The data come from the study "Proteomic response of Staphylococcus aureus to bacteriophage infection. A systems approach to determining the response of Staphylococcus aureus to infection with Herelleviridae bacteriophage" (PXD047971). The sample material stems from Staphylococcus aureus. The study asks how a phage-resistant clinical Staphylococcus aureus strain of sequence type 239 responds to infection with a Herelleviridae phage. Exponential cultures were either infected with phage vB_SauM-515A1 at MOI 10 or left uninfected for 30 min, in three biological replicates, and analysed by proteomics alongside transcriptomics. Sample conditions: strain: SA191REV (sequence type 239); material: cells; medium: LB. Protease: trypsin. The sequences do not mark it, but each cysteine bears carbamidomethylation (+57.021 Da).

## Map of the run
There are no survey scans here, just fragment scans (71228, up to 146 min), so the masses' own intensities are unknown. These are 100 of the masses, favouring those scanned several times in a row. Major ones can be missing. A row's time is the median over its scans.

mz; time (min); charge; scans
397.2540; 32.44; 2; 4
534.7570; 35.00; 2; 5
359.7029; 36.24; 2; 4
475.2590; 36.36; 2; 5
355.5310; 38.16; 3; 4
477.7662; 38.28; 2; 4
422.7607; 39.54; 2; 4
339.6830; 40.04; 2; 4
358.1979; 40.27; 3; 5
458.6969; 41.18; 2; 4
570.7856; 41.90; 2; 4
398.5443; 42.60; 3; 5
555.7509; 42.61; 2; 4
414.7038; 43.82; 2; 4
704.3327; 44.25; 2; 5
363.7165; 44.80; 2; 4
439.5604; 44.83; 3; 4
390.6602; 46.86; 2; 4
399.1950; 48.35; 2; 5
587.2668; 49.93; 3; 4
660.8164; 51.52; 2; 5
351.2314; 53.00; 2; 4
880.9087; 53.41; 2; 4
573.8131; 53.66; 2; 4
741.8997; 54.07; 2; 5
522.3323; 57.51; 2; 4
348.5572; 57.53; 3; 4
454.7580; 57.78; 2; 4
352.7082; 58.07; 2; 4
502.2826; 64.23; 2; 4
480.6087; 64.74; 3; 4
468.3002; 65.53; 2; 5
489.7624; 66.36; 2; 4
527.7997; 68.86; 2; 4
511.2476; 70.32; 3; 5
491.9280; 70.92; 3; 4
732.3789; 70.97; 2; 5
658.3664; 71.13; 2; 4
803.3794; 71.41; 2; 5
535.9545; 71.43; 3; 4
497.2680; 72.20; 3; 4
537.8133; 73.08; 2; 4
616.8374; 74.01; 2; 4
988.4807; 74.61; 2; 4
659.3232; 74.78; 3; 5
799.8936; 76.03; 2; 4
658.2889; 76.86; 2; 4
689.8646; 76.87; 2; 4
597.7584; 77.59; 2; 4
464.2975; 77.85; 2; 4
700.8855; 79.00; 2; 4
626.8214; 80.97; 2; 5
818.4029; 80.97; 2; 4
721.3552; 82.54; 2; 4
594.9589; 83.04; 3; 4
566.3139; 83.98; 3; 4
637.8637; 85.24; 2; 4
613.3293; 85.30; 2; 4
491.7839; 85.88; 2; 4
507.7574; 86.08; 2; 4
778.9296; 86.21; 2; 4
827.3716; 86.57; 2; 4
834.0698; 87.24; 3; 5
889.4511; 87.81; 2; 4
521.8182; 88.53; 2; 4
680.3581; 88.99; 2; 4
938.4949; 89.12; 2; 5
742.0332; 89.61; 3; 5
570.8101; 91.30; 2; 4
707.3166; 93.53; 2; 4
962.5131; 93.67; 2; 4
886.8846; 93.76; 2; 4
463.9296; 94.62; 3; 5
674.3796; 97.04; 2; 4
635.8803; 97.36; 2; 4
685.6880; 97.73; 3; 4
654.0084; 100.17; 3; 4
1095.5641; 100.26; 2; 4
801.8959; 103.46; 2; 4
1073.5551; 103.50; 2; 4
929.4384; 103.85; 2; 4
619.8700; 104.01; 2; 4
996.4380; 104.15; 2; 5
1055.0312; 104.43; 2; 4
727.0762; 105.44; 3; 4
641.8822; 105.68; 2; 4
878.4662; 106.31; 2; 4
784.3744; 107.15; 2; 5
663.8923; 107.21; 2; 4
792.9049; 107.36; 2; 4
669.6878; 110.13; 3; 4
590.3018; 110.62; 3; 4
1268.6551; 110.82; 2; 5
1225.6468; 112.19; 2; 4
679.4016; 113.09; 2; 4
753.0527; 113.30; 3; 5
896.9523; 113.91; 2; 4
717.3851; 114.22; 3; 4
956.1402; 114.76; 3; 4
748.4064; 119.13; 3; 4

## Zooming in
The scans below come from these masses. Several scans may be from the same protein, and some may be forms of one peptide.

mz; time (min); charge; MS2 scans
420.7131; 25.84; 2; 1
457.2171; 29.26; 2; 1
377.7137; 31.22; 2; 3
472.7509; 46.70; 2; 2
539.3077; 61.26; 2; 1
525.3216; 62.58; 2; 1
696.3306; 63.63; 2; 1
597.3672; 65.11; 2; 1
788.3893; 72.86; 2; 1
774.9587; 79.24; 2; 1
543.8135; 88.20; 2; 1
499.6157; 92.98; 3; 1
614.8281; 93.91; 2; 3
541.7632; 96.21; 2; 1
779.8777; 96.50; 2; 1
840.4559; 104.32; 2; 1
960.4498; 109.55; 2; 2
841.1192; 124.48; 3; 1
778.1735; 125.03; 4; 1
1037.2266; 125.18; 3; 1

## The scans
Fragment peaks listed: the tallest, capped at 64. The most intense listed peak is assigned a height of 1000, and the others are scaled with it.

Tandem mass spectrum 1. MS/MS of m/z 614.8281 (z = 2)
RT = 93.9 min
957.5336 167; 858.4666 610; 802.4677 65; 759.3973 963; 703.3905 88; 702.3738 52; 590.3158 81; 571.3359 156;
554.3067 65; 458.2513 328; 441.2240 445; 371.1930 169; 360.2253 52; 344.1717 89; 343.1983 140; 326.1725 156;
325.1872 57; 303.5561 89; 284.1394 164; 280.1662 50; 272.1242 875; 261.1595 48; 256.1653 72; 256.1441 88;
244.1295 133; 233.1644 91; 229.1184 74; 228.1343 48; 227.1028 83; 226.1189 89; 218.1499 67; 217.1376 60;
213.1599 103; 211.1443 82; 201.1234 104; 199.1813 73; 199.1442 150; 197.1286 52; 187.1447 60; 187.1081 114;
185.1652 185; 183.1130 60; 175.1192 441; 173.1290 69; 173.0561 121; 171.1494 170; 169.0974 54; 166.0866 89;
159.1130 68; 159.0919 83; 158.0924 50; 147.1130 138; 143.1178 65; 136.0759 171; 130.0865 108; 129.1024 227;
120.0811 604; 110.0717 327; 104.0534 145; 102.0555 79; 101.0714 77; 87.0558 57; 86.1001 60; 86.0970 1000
Likeliest peptide: GDVVVGMLPWR 99%
Peak labels: 175.1192 = y(1) +R, 458.2513 = y(3) +PW, 571.3359 = y(4) +L, 702.3738 = y(5) +M, 759.3973 = y(6) +G, 858.4666 = y(7) +V, 957.5336 = y(8) +V, 173.0561 = b(2) +GD, 272.1242 = b(3) +V, 371.1930 = b(4) +V, 158.0924 = y(1)-NH3, 344.1717 = y(2)-NH3, 441.2240 = y(3)-NH3, 554.3067 = y(4)-NH3, 244.1295 = a(3), 343.1983 = a(4), 171.1494 = internal VV-CO, 199.1442 = internal VV, 211.1443 = internal LP, 256.1441 = internal PW-CO, 256.1653 = internal VVG, 284.1394 = internal PW, 86.0970 = imm L/I, 104.0534 = imm M, 159.0919 = imm W

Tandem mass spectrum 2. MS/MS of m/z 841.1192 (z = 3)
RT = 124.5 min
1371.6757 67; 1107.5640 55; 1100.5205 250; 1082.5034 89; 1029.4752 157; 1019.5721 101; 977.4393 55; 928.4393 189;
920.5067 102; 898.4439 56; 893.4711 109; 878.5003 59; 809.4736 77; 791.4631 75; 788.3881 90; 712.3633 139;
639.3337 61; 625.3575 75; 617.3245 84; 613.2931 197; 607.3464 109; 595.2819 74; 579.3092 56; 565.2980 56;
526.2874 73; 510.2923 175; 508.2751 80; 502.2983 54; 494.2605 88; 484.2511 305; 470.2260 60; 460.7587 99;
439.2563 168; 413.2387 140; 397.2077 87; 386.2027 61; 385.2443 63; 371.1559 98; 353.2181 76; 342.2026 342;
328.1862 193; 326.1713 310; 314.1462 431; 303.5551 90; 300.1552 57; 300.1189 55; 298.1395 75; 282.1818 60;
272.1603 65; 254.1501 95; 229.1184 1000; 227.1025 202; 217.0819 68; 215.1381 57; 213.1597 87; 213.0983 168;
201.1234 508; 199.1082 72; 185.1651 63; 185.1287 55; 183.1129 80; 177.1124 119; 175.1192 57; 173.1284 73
Likeliest peptide: VEIAPEVLSVIASIATSEVEGITGH 99%
Peak labels: 213.0983 = y(2) +GH, 314.1462 = y(3) +T, 484.2511 = y(5) +GI, 613.2931 = y(6) +E, 712.3633 = y(7) +V, 928.4393 = y(9) +SE, 1100.5205 = y(11) +AT, 1371.6757 = y(14) +ASI, 229.1184 = b(2) +VE, 342.2026 = b(3) +I, 413.2387 = b(4) +A, 510.2923 = b(5) +P, 639.3337 = b(6) +E, 595.2819 = y(6)-H2O, 1082.5034 = y(11)-H2O, 920.5067 = b(9)-H2O, 1019.5721 = b(10)-H2O, 201.1234 = a(2), 385.2443 = a(4), 185.1287 = internal IA, 185.1651 = internal VL-CO, 199.1082 = internal PE-CO, 213.1597 = internal VL, 215.1381 = internal IT, 217.0819 = internal SE, 227.1025 = internal PE, 254.1501 = internal IAS-H2O, 272.1603 = internal IAS, 282.1818 = internal IAP, 298.1395 = internal APE, 300.1552 = internal EGI, 326.1713 = internal PEV, 397.2077 = internal APEV, 439.2563 = internal PEVL, 526.2874 = internal PEVLS, 625.3575 = internal PEVLSV

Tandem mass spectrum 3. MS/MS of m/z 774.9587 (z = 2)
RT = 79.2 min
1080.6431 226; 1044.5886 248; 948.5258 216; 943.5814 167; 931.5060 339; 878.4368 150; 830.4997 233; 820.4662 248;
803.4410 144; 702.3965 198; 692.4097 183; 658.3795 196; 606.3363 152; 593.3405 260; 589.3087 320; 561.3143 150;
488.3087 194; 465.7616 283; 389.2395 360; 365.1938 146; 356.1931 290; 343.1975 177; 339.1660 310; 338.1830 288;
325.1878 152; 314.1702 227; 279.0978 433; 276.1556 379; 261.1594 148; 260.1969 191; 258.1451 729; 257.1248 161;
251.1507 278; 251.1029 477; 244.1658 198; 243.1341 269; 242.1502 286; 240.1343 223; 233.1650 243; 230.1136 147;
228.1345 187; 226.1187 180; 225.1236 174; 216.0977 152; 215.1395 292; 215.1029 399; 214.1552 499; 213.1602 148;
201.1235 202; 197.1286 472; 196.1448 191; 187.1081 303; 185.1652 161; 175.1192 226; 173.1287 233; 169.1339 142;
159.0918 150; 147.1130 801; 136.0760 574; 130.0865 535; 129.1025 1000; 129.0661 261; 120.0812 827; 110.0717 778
Likeliest peptide: QINIHITQIVIEK 99%
Peak labels: 147.1130 = y(1) +K, 276.1556 = y(2) +E, 389.2395 = y(3) +I, 488.3087 = y(4) +V, 830.4997 = y(7) +TQI, 943.5814 = y(8) +I, 1080.6431 = y(9) +H, 242.1502 = b(2) +QI, 356.1931 = b(3) +N, 606.3363 = b(5) +IH, 820.4662 = b(7) +IT, 948.5258 = b(8) +Q, 129.1025 = y(1)-H2O, 130.0865 = y(1)-NH3, 258.1451 = y(2)-H2O, 225.1236 = b(2)-NH3, 338.1830 = b(3)-H2O, 339.1660 = b(3)-NH3, 589.3087 = b(5)-NH3, 702.3965 = b(6)-NH3, 803.4410 = b(7)-NH3, 931.5060 = b(8)-NH3, 465.7616 = b(8)-H2O 2+, 1044.5886 = b(9)-NH3, 214.1552 = a(2), 185.1652 = internal IV-CO, 197.1286 = internal IT-H2O, 213.1602 = internal IV, 215.1395 = internal IT, 228.1345 = internal IN, 230.1136 = internal TQ, 243.1341 = internal IE, 251.1507 = internal IH, 325.1878 = internal ITQ-H2O, 343.1975 = internal ITQ, 365.1938 = internal NIH, 110.0717 = imm H

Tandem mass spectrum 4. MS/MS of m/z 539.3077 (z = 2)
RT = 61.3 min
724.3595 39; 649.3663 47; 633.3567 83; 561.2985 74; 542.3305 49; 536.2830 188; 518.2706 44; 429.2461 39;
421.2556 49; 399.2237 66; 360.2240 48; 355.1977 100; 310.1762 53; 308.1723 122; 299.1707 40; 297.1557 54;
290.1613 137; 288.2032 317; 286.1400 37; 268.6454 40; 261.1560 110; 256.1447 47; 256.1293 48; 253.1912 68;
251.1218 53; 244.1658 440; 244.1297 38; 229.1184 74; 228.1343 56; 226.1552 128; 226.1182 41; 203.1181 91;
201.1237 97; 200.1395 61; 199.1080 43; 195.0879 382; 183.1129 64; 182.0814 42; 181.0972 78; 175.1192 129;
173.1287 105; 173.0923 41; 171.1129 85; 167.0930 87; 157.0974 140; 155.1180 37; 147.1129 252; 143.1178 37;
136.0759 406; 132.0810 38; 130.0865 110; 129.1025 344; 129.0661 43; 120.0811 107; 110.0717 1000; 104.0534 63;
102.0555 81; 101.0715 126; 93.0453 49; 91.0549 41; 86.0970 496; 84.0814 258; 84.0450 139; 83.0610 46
Likeliest peptide: HGLLDIGQPK 99%
Peak labels: 147.1129 = y(1) +K, 244.1658 = y(2) +P, 429.2461 = y(4) +GQ, 542.3305 = y(5) +I, 195.0879 = b(2) +HG, 308.1723 = b(3) +L, 421.2556 = b(4) +L, 536.2830 = b(5) +D, 268.6454 = b(5) 2+, 649.3663 = b(6) +I, 129.1025 = y(1)-H2O, 130.0865 = y(1)-NH3, 226.1552 = y(2)-H2O, 355.1977 = y(3)-NH3, 290.1613 = b(3)-H2O, 518.2706 = b(5)-H2O, 167.0930 = a(2), 143.1178 = internal GL-CO, 171.1129 = internal GL, 201.1237 = internal LD-CO, 226.1182 = internal QP, 229.1184 = internal LD, 286.1400 = internal DIG, 299.1707 = internal IGQ, 399.2237 = internal GLLD, 84.0450 = imm Q-NH3, 84.0814 = imm K-NH3, 86.0970 = imm L/I, 101.0715 = imm Q, 110.0717 = imm H

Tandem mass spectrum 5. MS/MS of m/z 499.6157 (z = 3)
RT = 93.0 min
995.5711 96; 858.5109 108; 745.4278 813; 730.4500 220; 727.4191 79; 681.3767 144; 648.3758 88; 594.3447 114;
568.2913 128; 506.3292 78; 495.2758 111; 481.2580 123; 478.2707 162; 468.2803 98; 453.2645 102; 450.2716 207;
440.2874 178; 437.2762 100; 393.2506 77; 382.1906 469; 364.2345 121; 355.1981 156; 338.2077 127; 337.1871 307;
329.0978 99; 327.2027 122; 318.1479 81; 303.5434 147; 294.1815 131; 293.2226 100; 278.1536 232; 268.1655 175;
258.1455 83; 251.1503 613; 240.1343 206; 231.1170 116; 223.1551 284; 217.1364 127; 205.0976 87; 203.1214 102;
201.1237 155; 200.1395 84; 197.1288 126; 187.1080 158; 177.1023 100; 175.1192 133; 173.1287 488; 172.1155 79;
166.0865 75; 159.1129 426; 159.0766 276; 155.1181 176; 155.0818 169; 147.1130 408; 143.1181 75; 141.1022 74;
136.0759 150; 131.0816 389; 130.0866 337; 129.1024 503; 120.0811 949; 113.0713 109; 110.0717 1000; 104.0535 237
Likeliest peptide: ASVMLHLPGLSIMK 99%
Peak labels: 147.1130 = y(1) +K, 278.1536 = y(2) +M, 478.2707 = y(4) +SI, 648.3758 = y(6) +GL, 745.4278 = y(7) +P, 858.5109 = y(8) +L, 995.5711 = y(9) +H, 159.0766 = b(2) +AS, 258.1455 = b(3) +V, 129.1024 = y(1)-H2O, 130.0866 = y(1)-NH3, 727.4191 = y(7)-H2O, 240.1343 = b(3)-H2O, 131.0816 = a(2), 268.1655 = internal LPG, 318.1479 = internal SVM, 355.1981 = internal PGLS, 364.2345 = internal LHL, 382.1906 = internal MLH, 468.2803 = internal PGLSI, 481.2580 = internal VMLH, 495.2758 = internal MLHL, 104.0535 = imm M, 110.0717 = imm H

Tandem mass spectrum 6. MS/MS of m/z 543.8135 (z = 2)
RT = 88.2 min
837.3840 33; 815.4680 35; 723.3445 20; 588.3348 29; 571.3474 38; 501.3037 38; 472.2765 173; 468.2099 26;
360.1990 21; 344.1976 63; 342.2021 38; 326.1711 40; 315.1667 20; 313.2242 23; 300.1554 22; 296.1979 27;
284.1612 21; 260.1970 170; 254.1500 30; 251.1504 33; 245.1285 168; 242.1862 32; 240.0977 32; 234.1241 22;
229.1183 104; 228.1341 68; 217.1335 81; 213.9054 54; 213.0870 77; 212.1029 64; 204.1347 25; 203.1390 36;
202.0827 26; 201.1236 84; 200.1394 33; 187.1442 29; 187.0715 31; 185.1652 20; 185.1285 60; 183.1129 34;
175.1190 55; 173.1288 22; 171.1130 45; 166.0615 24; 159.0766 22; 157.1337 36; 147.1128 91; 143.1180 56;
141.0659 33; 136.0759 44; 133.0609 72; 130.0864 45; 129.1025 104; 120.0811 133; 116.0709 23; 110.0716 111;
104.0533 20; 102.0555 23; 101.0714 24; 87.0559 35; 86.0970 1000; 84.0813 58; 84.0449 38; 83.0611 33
Likeliest peptide: GTIPFVPDIK 99%
Peak labels: 147.1128 = y(1) +K, 260.1970 = y(2) +I, 472.2765 = y(4) +PD, 571.3474 = y(5) +V, 815.4680 = y(7) +PF, 159.0766 = b(2) +GT, 129.1025 = y(1)-H2O, 130.0864 = y(1)-NH3, 242.1862 = y(2)-H2O, 141.0659 = b(2)-H2O, 254.1500 = b(3)-H2O, 201.1236 = internal DI-CO, 213.0870 = internal PD, 217.1335 = internal PF-CO, 229.1183 = internal DI, 245.1285 = internal PF, 326.1711 = internal PDI, 344.1976 = internal PFV, 84.0813 = imm K-NH3, 86.0970 = imm L/I, 120.0811 = imm F

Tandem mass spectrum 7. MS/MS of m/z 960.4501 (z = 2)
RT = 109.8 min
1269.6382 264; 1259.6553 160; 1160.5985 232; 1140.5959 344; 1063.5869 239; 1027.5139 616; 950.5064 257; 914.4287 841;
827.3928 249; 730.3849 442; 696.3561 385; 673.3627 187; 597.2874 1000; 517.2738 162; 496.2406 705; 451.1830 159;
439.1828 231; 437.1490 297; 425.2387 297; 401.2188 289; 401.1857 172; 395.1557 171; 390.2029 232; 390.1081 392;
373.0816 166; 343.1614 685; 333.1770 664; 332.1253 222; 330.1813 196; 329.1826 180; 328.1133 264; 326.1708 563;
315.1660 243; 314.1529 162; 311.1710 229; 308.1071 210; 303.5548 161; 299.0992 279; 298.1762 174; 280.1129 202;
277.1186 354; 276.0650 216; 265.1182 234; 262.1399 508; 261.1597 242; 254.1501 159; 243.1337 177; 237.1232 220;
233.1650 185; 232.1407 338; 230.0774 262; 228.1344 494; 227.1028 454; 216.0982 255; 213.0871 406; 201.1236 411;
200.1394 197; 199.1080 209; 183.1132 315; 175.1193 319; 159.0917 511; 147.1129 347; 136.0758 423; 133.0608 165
Likeliest peptide: no reliable match
Part of the spectrum fits: INDCFELLSMVTYADK [z=2] - 147.1129 = y(1), 228.1344 = b(2), 262.1399 = y(2), 333.1770 = y(3), 343.1614 = b(3), 496.2406 = y(4), 597.2874 = y(5), 696.3561 = y(6), 827.3928 = y(7), 914.4287 = y(8), 1027.5139 = y(9), 1140.5959 = y(10), 1269.6382 = y(11)

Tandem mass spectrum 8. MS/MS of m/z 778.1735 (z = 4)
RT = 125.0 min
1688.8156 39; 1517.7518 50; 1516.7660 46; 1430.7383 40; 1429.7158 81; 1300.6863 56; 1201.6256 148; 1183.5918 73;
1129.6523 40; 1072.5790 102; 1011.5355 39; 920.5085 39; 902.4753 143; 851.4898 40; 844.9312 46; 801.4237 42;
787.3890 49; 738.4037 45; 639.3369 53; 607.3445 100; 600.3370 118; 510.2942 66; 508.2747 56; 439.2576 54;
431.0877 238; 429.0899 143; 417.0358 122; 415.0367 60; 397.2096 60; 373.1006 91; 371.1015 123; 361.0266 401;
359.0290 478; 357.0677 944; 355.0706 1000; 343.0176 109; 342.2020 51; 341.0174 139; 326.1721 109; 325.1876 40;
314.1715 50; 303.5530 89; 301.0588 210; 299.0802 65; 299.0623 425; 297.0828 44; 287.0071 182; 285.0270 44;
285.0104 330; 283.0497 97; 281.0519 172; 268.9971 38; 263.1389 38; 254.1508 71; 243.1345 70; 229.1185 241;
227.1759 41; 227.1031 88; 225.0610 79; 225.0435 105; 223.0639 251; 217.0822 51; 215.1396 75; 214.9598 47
Relative to scan 2, the neutral mass is about 588.33 Da heavier. The peaks in common include scan 2's b(2), b(3), b(5) and b(6). Moved by the same mass: that scan's y(2) to 801.4237 (y(7) here), y(3) to 902.4753 (y(8) here), y(5) to 1072.5790 (y(10) here), y(6) to 1201.6256 (y(11) here), y(7) to 1300.6863 (y(12) here).
Likeliest peptide: VEIAPEVLSVIASIATSEVEGITGHFAELK 99%
Peak labels: 607.3445 = y(5), 801.4237 = y(7) +GH, 902.4753 = y(8) +T, 508.2747 = y(9) 2+ +I, 1072.5790 = y(10) +G, 1201.6256 = y(11) +E, 1300.6863 = y(12) +V, 1429.7158 = y(13) +E, 1516.7660 = y(14) +S, 844.9312 = y(16) 2+ +AT, 229.1185 = b(2) +VE, 342.2020 = b(3) +I, 510.2942 = b(5) +AP, 639.3369 = b(6) +E, 738.4037 = b(7) +V, 851.4898 = b(8) +L, 1183.5918 = y(11)-H2O, 920.5085 = b(9)-H2O

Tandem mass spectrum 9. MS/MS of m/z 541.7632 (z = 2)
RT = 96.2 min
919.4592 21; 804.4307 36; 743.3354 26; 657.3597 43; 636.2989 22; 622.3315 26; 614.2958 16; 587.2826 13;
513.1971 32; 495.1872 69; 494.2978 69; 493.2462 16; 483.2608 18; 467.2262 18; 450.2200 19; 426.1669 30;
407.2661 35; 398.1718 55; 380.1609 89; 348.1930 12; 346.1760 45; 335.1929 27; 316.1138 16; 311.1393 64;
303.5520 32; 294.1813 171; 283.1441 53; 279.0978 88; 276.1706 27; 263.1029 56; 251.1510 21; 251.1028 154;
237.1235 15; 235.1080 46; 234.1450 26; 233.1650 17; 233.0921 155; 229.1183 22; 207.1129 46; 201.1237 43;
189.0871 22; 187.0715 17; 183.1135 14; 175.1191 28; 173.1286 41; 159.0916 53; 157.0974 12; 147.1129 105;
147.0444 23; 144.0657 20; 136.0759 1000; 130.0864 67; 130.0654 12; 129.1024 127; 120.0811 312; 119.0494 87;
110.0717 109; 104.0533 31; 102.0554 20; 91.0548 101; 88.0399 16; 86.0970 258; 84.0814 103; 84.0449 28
Likeliest peptide: YDFYSIFK 99%
Peak labels: 147.1129 = y(1) +K, 294.1813 = y(2) +F, 407.2661 = y(3) +I, 494.2978 = y(4) +S, 657.3597 = y(5) +Y, 804.4307 = y(6) +F, 919.4592 = y(7) +D, 279.0978 = b(2) +YD, 426.1669 = b(3) +F, 129.1024 = y(1)-H2O, 130.0864 = y(1)-NH3, 276.1706 = y(2)-H2O, 251.1028 = a(2), 398.1718 = a(3), 173.1286 = internal SI-CO, 183.1135 = internal SI-H2O, 201.1237 = internal SI, 235.1080 = internal DF-CO, 263.1029 = internal DF, 283.1441 = internal FY-CO, 311.1393 = internal FY, 348.1930 = internal SIF, 513.1971 = internal DFYS, 84.0814 = imm K-NH3, 86.0970 = imm L/I, 88.0399 = imm D, 120.0811 = imm F, 136.0759 = imm Y
Further peaks fit a co-eluting peptide: DTLHFEMLWDTSK [z=3] - 234.1450 = y(2), 335.1929 = y(3), 450.2200 = y(4), 467.2262 = b(4), 614.2958 = b(5), 636.2989 = y(5), 743.3354 = b(6)

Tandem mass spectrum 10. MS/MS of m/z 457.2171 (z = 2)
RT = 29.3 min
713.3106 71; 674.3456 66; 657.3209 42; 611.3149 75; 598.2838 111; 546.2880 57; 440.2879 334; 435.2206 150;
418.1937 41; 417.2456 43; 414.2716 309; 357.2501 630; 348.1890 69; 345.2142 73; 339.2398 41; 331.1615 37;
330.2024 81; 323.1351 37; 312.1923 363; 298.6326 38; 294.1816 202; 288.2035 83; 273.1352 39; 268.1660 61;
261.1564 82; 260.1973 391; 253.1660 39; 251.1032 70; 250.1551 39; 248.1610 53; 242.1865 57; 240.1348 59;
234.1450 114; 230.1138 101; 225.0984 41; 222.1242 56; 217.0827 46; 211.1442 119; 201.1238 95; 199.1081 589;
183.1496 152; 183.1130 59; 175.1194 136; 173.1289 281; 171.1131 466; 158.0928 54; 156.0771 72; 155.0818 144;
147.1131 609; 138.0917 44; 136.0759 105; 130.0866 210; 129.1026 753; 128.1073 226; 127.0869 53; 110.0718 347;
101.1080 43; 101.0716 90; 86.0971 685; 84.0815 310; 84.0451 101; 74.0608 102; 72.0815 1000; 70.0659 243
Likeliest peptide: VTDYSNSK 99%
Peak labels: 147.1131 = y(1) +K, 234.1450 = y(2) +S, 348.1890 = y(3) +N, 435.2206 = y(4) +S, 598.2838 = y(5) +Y, 713.3106 = y(6) +D, 201.1238 = b(2) +VT, 129.1026 = y(1)-H2O, 130.0866 = y(1)-NH3, 331.1615 = y(3)-NH3, 418.1937 = y(4)-NH3, 183.1130 = b(2)-H2O, 173.1289 = a(2), 72.0815 = imm V, 74.0608 = imm T, 84.0815 = imm K-NH3, 101.1080 = imm K, 136.0759 = imm Y

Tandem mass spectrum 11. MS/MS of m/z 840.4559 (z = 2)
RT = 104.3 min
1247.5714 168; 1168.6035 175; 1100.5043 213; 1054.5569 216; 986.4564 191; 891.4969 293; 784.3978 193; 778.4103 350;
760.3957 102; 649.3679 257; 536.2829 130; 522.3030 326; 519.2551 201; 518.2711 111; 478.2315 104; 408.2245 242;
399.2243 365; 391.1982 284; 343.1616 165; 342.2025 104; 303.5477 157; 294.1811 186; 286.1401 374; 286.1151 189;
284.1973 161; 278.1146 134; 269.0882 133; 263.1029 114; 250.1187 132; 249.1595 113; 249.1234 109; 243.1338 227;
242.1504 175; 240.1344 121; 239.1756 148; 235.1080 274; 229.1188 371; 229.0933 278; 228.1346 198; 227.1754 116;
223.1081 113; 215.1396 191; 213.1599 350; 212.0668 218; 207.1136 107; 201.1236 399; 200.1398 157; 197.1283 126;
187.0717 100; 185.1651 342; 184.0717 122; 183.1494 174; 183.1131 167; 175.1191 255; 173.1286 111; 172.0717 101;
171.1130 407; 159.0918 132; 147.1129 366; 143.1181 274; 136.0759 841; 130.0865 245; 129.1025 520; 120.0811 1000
Likeliest peptide: LGIDLNYIELQNFK 99%
Peak labels: 147.1129 = y(1) +K, 294.1811 = y(2) +F, 408.2245 = y(3) +N, 536.2829 = y(4) +Q, 649.3679 = y(5) +L, 778.4103 = y(6) +E, 891.4969 = y(7) +I, 1054.5569 = y(8) +Y, 1168.6035 = y(9) +N, 171.1130 = b(2) +LG, 284.1973 = b(3) +I, 399.2243 = b(4) +D, 129.1025 = y(1)-H2O, 130.0865 = y(1)-NH3, 391.1982 = y(3)-NH3, 518.2711 = y(4)-H2O, 519.2551 = y(4)-NH3, 760.3957 = y(6)-H2O, 143.1181 = a(2), 200.1398 = internal LN-CO, 201.1236 = internal ID-CO, 215.1396 = internal IE-CO, 228.1346 = internal LN, 229.1188 = internal ID, 242.1504 = internal LQ, 243.1338 = internal IE, 250.1187 = internal NY-CO, 278.1146 = internal NY, 286.1401 = internal GID, 342.2025 = internal IDL, 343.1616 = internal DLN, 120.0811 = imm F, 136.0759 = imm Y

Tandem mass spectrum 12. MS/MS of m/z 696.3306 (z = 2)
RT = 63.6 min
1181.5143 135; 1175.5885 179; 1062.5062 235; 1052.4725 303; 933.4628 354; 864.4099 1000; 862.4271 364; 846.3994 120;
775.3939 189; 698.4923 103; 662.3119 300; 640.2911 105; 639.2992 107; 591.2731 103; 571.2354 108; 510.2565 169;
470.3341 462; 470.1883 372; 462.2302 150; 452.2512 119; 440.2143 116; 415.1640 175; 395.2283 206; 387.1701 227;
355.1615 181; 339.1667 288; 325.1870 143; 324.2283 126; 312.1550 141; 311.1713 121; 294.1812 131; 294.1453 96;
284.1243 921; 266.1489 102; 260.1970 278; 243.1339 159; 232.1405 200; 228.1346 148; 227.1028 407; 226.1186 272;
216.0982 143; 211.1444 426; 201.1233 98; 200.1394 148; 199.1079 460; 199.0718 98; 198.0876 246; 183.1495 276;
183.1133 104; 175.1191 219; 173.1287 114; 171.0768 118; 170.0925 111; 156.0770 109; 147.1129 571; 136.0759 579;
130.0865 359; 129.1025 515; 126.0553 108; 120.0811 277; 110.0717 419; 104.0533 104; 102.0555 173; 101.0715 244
Likeliest peptide: IPEGMPQEDTFK 99%
Peak labels: 147.1129 = y(1) +K, 294.1812 = y(2) +F, 395.2283 = y(3) +T, 510.2565 = y(4) +D, 639.2992 = y(5) +E, 864.4099 = y(7) +PQ, 1052.4725 = y(9) +GM, 1181.5143 = y(10) +E, 211.1444 = b(2) +IP, 129.1025 = y(1)-H2O, 130.0865 = y(1)-NH3, 846.3994 = y(7)-H2O, 183.1495 = a(2), 284.1243 = internal PEG, 355.1615 = internal PQE, 415.1640 = internal PEGM, 470.1883 = internal PQED, 571.2354 = internal PQEDT, 101.0715 = imm Q, 102.0555 = imm E, 104.0533 = imm M, 120.0811 = imm F
Further peaks fit a co-eluting peptide: QSLEASLAETEGR [z=2] - 175.1191 = y(1), 216.0982 = b(2), 232.1405 = y(2), 462.2302 = y(4), 591.2731 = y(5), 662.3119 = y(6), 775.3939 = y(7), 862.4271 = y(8), 933.4628 = y(9), 1062.5062 = y(10), 1175.5885 = y(11)

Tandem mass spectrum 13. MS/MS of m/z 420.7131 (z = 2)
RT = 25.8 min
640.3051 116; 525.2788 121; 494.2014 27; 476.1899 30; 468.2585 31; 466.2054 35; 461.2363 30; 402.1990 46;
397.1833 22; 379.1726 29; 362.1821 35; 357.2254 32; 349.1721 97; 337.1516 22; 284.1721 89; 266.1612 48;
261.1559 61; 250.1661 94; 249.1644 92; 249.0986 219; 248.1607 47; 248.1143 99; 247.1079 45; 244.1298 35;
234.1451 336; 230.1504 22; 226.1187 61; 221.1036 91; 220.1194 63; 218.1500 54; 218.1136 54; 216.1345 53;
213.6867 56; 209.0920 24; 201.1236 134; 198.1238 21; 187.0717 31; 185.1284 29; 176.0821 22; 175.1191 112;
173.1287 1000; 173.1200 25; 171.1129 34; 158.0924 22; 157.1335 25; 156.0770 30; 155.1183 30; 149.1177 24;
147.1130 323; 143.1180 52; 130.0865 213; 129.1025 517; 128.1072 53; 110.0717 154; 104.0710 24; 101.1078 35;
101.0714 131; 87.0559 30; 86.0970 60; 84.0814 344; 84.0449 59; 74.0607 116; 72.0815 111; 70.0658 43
Likeliest peptide: unknown

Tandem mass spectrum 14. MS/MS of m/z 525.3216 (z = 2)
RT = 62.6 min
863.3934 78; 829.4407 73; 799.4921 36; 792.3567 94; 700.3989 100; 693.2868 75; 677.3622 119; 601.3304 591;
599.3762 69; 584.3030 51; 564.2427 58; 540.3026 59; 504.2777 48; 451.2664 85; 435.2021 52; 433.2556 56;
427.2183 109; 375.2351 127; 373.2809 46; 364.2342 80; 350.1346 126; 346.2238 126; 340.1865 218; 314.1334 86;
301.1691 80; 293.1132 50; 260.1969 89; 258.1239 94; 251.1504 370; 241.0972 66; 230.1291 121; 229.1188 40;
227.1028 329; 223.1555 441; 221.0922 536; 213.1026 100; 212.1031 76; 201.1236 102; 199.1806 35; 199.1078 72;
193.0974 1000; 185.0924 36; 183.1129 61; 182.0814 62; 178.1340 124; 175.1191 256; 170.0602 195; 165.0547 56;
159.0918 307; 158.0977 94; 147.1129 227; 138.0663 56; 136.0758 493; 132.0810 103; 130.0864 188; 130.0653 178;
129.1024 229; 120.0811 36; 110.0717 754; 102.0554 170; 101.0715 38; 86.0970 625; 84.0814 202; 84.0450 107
Likeliest peptide: HLISPELIK 99%
Peak labels: 147.1129 = y(1) +K, 260.1969 = y(2) +I, 373.2809 = y(3) +L, 599.3762 = y(5) +PE, 799.4921 = y(7) +IS, 251.1504 = b(2) +HL, 364.2342 = b(3) +I, 451.2664 = b(4) +S, 677.3622 = b(6) +PE, 129.1024 = y(1)-H2O, 130.0864 = y(1)-NH3, 346.2238 = b(3)-H2O, 433.2556 = b(4)-H2O, 223.1555 = a(2), 314.1334 = internal SPE, 340.1865 = internal PEL, 427.2183 = internal ISPE, 84.0450 = imm E-H2O, 84.0814 = imm K-NH3, 86.0970 = imm L/I, 102.0554 = imm E, 110.0717 = imm H
Further peaks fit a co-eluting peptide: GYEVPELSR [z=2] - 175.1191 = y(1), 221.0922 = b(2), 350.1346 = b(3), 375.2351 = y(3), 504.2777 = y(4), 601.3304 = y(5), 700.3989 = y(6), 829.4407 = y(7)

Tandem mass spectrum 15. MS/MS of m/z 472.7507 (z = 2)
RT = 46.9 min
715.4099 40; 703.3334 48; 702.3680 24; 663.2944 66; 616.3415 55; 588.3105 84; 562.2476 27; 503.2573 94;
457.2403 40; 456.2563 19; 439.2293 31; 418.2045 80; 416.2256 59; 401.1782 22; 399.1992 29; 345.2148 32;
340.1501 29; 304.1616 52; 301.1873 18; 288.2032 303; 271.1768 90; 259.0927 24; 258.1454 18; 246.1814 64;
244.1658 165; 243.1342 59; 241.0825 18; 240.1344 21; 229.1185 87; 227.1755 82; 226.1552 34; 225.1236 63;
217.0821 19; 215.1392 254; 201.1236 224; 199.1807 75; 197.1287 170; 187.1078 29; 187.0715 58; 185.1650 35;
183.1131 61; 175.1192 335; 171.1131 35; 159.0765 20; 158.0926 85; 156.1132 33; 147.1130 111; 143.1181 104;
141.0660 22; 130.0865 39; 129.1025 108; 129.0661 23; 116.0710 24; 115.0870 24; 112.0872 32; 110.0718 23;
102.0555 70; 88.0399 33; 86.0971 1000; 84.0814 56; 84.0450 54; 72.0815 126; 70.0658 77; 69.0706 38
Likeliest peptide: IEEIDTPK 98%
Peak labels: 147.1130 = y(1) +K, 244.1658 = y(2) +P, 345.2148 = y(3) +T, 702.3680 = y(6) +EID, 243.1342 = b(2) +IE, 129.1025 = y(1)-H2O, 130.0865 = y(1)-NH3, 226.1552 = y(2)-H2O, 225.1236 = b(2)-H2O, 215.1392 = a(2), 70.0658 = imm P, 84.0450 = imm E-H2O, 84.0814 = imm K-NH3, 86.0971 = imm L/I, 88.0399 = imm D, 102.0555 = imm E

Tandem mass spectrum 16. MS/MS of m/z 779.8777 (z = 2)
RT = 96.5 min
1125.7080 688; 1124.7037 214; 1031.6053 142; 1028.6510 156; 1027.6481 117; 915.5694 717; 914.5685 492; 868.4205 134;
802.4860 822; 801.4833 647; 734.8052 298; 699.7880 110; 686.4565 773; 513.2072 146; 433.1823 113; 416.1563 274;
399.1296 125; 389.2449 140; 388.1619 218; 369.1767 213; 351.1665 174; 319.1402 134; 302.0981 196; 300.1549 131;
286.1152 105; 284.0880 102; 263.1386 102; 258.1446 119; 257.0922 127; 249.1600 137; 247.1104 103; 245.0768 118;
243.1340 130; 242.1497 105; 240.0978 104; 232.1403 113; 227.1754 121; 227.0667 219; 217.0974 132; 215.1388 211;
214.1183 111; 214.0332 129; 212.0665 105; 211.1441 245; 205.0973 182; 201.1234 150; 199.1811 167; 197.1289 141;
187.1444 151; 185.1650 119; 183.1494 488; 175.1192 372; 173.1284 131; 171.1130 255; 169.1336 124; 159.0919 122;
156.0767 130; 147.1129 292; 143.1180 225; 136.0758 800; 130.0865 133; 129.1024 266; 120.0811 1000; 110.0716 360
Likeliest peptide: EDGIYIDVYCALK 90%
Peak labels: 147.1129 = y(1) +K, 868.4205 = y(7), 245.0768 = b(2) +ED, 302.0981 = b(3) +G, 129.1024 = y(1)-H2O, 130.0865 = y(1)-NH3, 227.0667 = b(2)-H2O, 284.0880 = b(3)-H2O, 136.0758 = imm Y

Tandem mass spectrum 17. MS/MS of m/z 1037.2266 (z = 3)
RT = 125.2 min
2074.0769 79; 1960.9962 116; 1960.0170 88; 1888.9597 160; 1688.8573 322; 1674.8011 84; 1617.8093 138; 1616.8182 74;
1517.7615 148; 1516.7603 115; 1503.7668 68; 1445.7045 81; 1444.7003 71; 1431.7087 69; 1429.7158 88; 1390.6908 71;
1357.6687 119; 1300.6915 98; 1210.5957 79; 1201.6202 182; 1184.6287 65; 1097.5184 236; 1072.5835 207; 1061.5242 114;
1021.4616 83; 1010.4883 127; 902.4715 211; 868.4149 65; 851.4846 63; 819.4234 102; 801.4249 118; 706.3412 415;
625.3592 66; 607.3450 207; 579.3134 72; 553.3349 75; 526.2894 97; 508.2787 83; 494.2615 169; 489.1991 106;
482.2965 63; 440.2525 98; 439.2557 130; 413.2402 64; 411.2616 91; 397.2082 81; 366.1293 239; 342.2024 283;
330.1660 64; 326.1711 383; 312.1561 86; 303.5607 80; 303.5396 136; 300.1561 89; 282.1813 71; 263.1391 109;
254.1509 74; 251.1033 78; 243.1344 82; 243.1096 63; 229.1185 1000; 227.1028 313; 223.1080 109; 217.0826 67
The same neutral mass as scan 8, in a different charge state and at about the same time. The peaks in common include scan 8's y(7), y(8), y(9) 2+, y(10), y(11), y(12), y(13) and y(14).
Likeliest peptide: VEIAPEVLSVIASIATSEVEGITGHFAELK 99%
Peak labels: 607.3450 = y(5), 801.4249 = y(7) +GH, 902.4715 = y(8) +T, 508.2787 = y(9) 2+ +I, 1072.5835 = y(10) +G, 1201.6202 = y(11) +E, 1300.6915 = y(12) +V, 1429.7158 = y(13) +E, 1516.7603 = y(14) +S, 1617.8093 = y(15) +T, 1688.8573 = y(16) +A, 1888.9597 = y(18) +SI, 1960.0170 = y(19) +A, 229.1185 = b(2) +VE, 342.2024 = b(3) +I, 413.2402 = b(4) +A, 851.4846 = b(8), 282.1813 = internal IAP, 300.1561 = internal EGI, 326.1711 = internal PEV, 397.2082 = internal APEV, 439.2557 = internal PEVL, 526.2894 = internal PEVLS, 625.3592 = internal PEVLSV, 1517.7615 = y(14) isotope

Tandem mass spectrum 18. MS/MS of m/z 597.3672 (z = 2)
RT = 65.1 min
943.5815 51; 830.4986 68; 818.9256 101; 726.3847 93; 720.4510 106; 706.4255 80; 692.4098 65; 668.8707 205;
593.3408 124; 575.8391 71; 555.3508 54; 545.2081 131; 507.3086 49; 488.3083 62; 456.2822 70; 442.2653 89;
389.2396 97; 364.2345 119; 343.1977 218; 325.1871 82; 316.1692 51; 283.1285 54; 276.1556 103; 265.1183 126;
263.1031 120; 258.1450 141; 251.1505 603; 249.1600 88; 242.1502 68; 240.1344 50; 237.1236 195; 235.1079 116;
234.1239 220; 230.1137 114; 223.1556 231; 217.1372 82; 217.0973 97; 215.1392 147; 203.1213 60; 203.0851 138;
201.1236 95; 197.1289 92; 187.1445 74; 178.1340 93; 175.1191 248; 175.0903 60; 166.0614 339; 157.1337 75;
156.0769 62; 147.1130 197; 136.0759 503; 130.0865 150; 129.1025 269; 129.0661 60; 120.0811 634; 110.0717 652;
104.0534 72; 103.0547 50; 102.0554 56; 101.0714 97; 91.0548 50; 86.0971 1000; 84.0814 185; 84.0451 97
Against scan 3, this peptide measures about 355.18 Da lighter. Shared peaks include that scan's y(1), y(2), y(3), y(4), y(7) and y(8). Shifted by that mass: scan 3's b(5) to 251.1505 (b(2) here), b(8) to 593.3408 (b(5) here).
Likeliest peptide: IHITQIVIEK 99%
Peak labels: 147.1130 = y(1) +K, 276.1556 = y(2) +E, 389.2396 = y(3) +I, 488.3083 = y(4) +V, 830.4986 = y(7) +TQI, 943.5815 = y(8) +I, 251.1505 = b(2) +IH, 364.2345 = b(3) +I, 593.3408 = b(5) +TQ, 706.4255 = b(6) +I, 129.1025 = y(1)-H2O, 130.0865 = y(1)-NH3, 258.1450 = y(2)-H2O, 223.1556 = a(2), 325.1871 = internal ITQ-H2O, 343.1977 = internal ITQ, 442.2653 = internal TQIV, 456.2822 = internal ITQI, 84.0451 = imm E-H2O, 84.0814 = imm K-NH3, 86.0971 = imm L/I, 101.0714 = imm Q, 102.0554 = imm E, 110.0717 = imm H

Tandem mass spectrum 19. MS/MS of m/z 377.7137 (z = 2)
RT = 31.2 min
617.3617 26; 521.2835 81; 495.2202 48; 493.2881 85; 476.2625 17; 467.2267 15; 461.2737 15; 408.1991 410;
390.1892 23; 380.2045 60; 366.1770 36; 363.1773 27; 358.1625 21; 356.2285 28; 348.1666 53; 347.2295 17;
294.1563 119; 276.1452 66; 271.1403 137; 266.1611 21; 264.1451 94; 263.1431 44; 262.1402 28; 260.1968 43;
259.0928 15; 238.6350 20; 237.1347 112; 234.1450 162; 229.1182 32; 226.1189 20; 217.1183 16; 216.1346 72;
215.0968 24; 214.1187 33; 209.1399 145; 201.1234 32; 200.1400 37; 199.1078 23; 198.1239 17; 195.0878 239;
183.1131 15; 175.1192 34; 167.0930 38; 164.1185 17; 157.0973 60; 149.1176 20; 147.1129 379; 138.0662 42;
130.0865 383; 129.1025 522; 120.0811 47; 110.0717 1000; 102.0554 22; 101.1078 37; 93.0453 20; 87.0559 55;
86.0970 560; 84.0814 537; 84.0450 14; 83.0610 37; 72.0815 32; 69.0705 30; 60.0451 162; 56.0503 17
Likeliest peptide: HGVNISK 99%
Peak labels: 147.1129 = y(1) +K, 234.1450 = y(2) +S, 347.2295 = y(3) +I, 461.2737 = y(4) +N, 617.3617 = y(6) +GV, 195.0878 = b(2) +HG, 294.1563 = b(3) +V, 408.1991 = b(4) +N, 521.2835 = b(5) +I, 129.1025 = y(1)-H2O, 130.0865 = y(1)-NH3, 216.1346 = y(2)-H2O, 217.1183 = y(2)-NH3, 276.1452 = b(3)-H2O, 390.1892 = b(4)-H2O, 167.0930 = a(2), 266.1611 = a(3), 380.2045 = a(4), 493.2881 = a(5), 157.0973 = internal GV, 183.1131 = internal IS-H2O, 201.1234 = internal IS, 214.1187 = internal VN, 271.1403 = internal GVN, 60.0451 = imm S, 72.0815 = imm V, 84.0814 = imm K-NH3, 86.0970 = imm L/I, 87.0559 = imm N, 101.1078 = imm K, 110.0717 = imm H

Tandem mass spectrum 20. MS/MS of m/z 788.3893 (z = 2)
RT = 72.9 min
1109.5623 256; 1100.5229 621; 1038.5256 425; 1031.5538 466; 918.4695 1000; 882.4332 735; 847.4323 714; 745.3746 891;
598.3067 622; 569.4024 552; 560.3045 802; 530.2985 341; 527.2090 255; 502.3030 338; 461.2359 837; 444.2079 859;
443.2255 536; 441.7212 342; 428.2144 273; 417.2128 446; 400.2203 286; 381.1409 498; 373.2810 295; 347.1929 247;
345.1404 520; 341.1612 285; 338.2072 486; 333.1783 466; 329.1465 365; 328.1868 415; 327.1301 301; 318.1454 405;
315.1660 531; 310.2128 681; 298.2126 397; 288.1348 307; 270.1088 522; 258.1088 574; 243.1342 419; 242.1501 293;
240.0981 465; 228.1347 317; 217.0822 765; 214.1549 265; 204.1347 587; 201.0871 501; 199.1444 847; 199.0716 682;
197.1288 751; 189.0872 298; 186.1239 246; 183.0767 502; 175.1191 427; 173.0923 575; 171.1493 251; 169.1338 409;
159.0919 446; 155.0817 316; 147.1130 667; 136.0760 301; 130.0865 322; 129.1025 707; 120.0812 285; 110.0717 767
Likeliest peptide: EASEQLATWVQEGK 99%
Peak labels: 147.1130 = y(1) +K, 204.1347 = y(2) +G, 333.1783 = y(3) +E, 461.2359 = y(4) +Q, 560.3045 = y(5) +V, 847.4323 = y(7) +TW, 918.4695 = y(8) +A, 1031.5538 = y(9) +L, 201.0871 = b(2) +EA, 129.1025 = y(1)-H2O, 130.0865 = y(1)-NH3, 186.1239 = y(2)-H2O, 315.1660 = y(3)-H2O, 443.2255 = y(4)-H2O, 444.2079 = y(4)-NH3, 183.0767 = b(2)-H2O, 270.1088 = b(3)-H2O, 527.2090 = b(5)-H2O, 173.0923 = a(2), 327.1301 = internal SEQ-H2O, 345.1404 = internal SEQ, 159.0919 = imm W

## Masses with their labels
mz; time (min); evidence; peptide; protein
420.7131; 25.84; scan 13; no label; -
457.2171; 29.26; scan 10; VTDYSNSK; yqhY
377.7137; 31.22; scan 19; HGVNISK; yqhY
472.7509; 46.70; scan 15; IEEIDTPK; Alcohol dehydrogenase (Q7BJZ7)
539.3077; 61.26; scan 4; HGLLDIGQPK; Alcohol dehydrogenase (Q7BJZ7)
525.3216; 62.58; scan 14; HLISPELIK; mcsB
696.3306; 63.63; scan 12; IPEGMPQEDTFK; Alcohol dehydrogenase (Q7BJZ7)
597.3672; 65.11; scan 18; IHITQIVIEK; yqhY
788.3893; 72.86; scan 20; EASEQLATWVQEGK; Alcohol dehydrogenase (Q7BJZ7)
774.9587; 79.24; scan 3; QINIHITQIVIEK; yqhY
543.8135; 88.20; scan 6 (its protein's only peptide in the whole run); GTIPFVPDIK; Helix-turn-helix domain-containing protein (A0AAW4Y9H4) (rests on one peptide)
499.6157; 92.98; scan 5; ASVMLHLPGLSIMK; mcsB
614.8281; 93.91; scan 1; GDVVVGMLPWR; Alcohol dehydrogenase (Q7BJZ7)
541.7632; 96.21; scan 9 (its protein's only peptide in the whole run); YDFYSIFK; pmtD (rests on one peptide)
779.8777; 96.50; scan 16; EDGIYIDVYCALK; yqhY
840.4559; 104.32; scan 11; LGIDLNYIELQNFK; mcsB
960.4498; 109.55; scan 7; no label; -
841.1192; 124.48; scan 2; VEIAPEVLSVIASIATSEVEGITGH; yqhY
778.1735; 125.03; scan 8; VEIAPEVLSVIASIATSEVEGITGHFAELK; yqhY
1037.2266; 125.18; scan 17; VEIAPEVLSVIASIATSEVEGITGHFAELK; yqhY

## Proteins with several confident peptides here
- Scans 1, 4, 12, 15 and 20: 5 peptides of Alcohol dehydrogenase (curA_1, Q7BJZ7). These scans cover residues 11-30, 88-98, 134-143 and 284-297 of its 333 residues.
- Scans 2, 3, 8, 10, 16, 17, 18 and 19: 7 peptides of Uncharacterized protein (yqhY, A0A0U1MNF6). These scans cover residues 11-18, 22-51, 73-92 and 115-127 of its 127 residues.
- Scans 5, 11 and 14: 3 peptides of Protein-arginine kinase (mcsB, P65205). These scans cover residues 82-90, 167-180 and 287-300 of its 335 residues.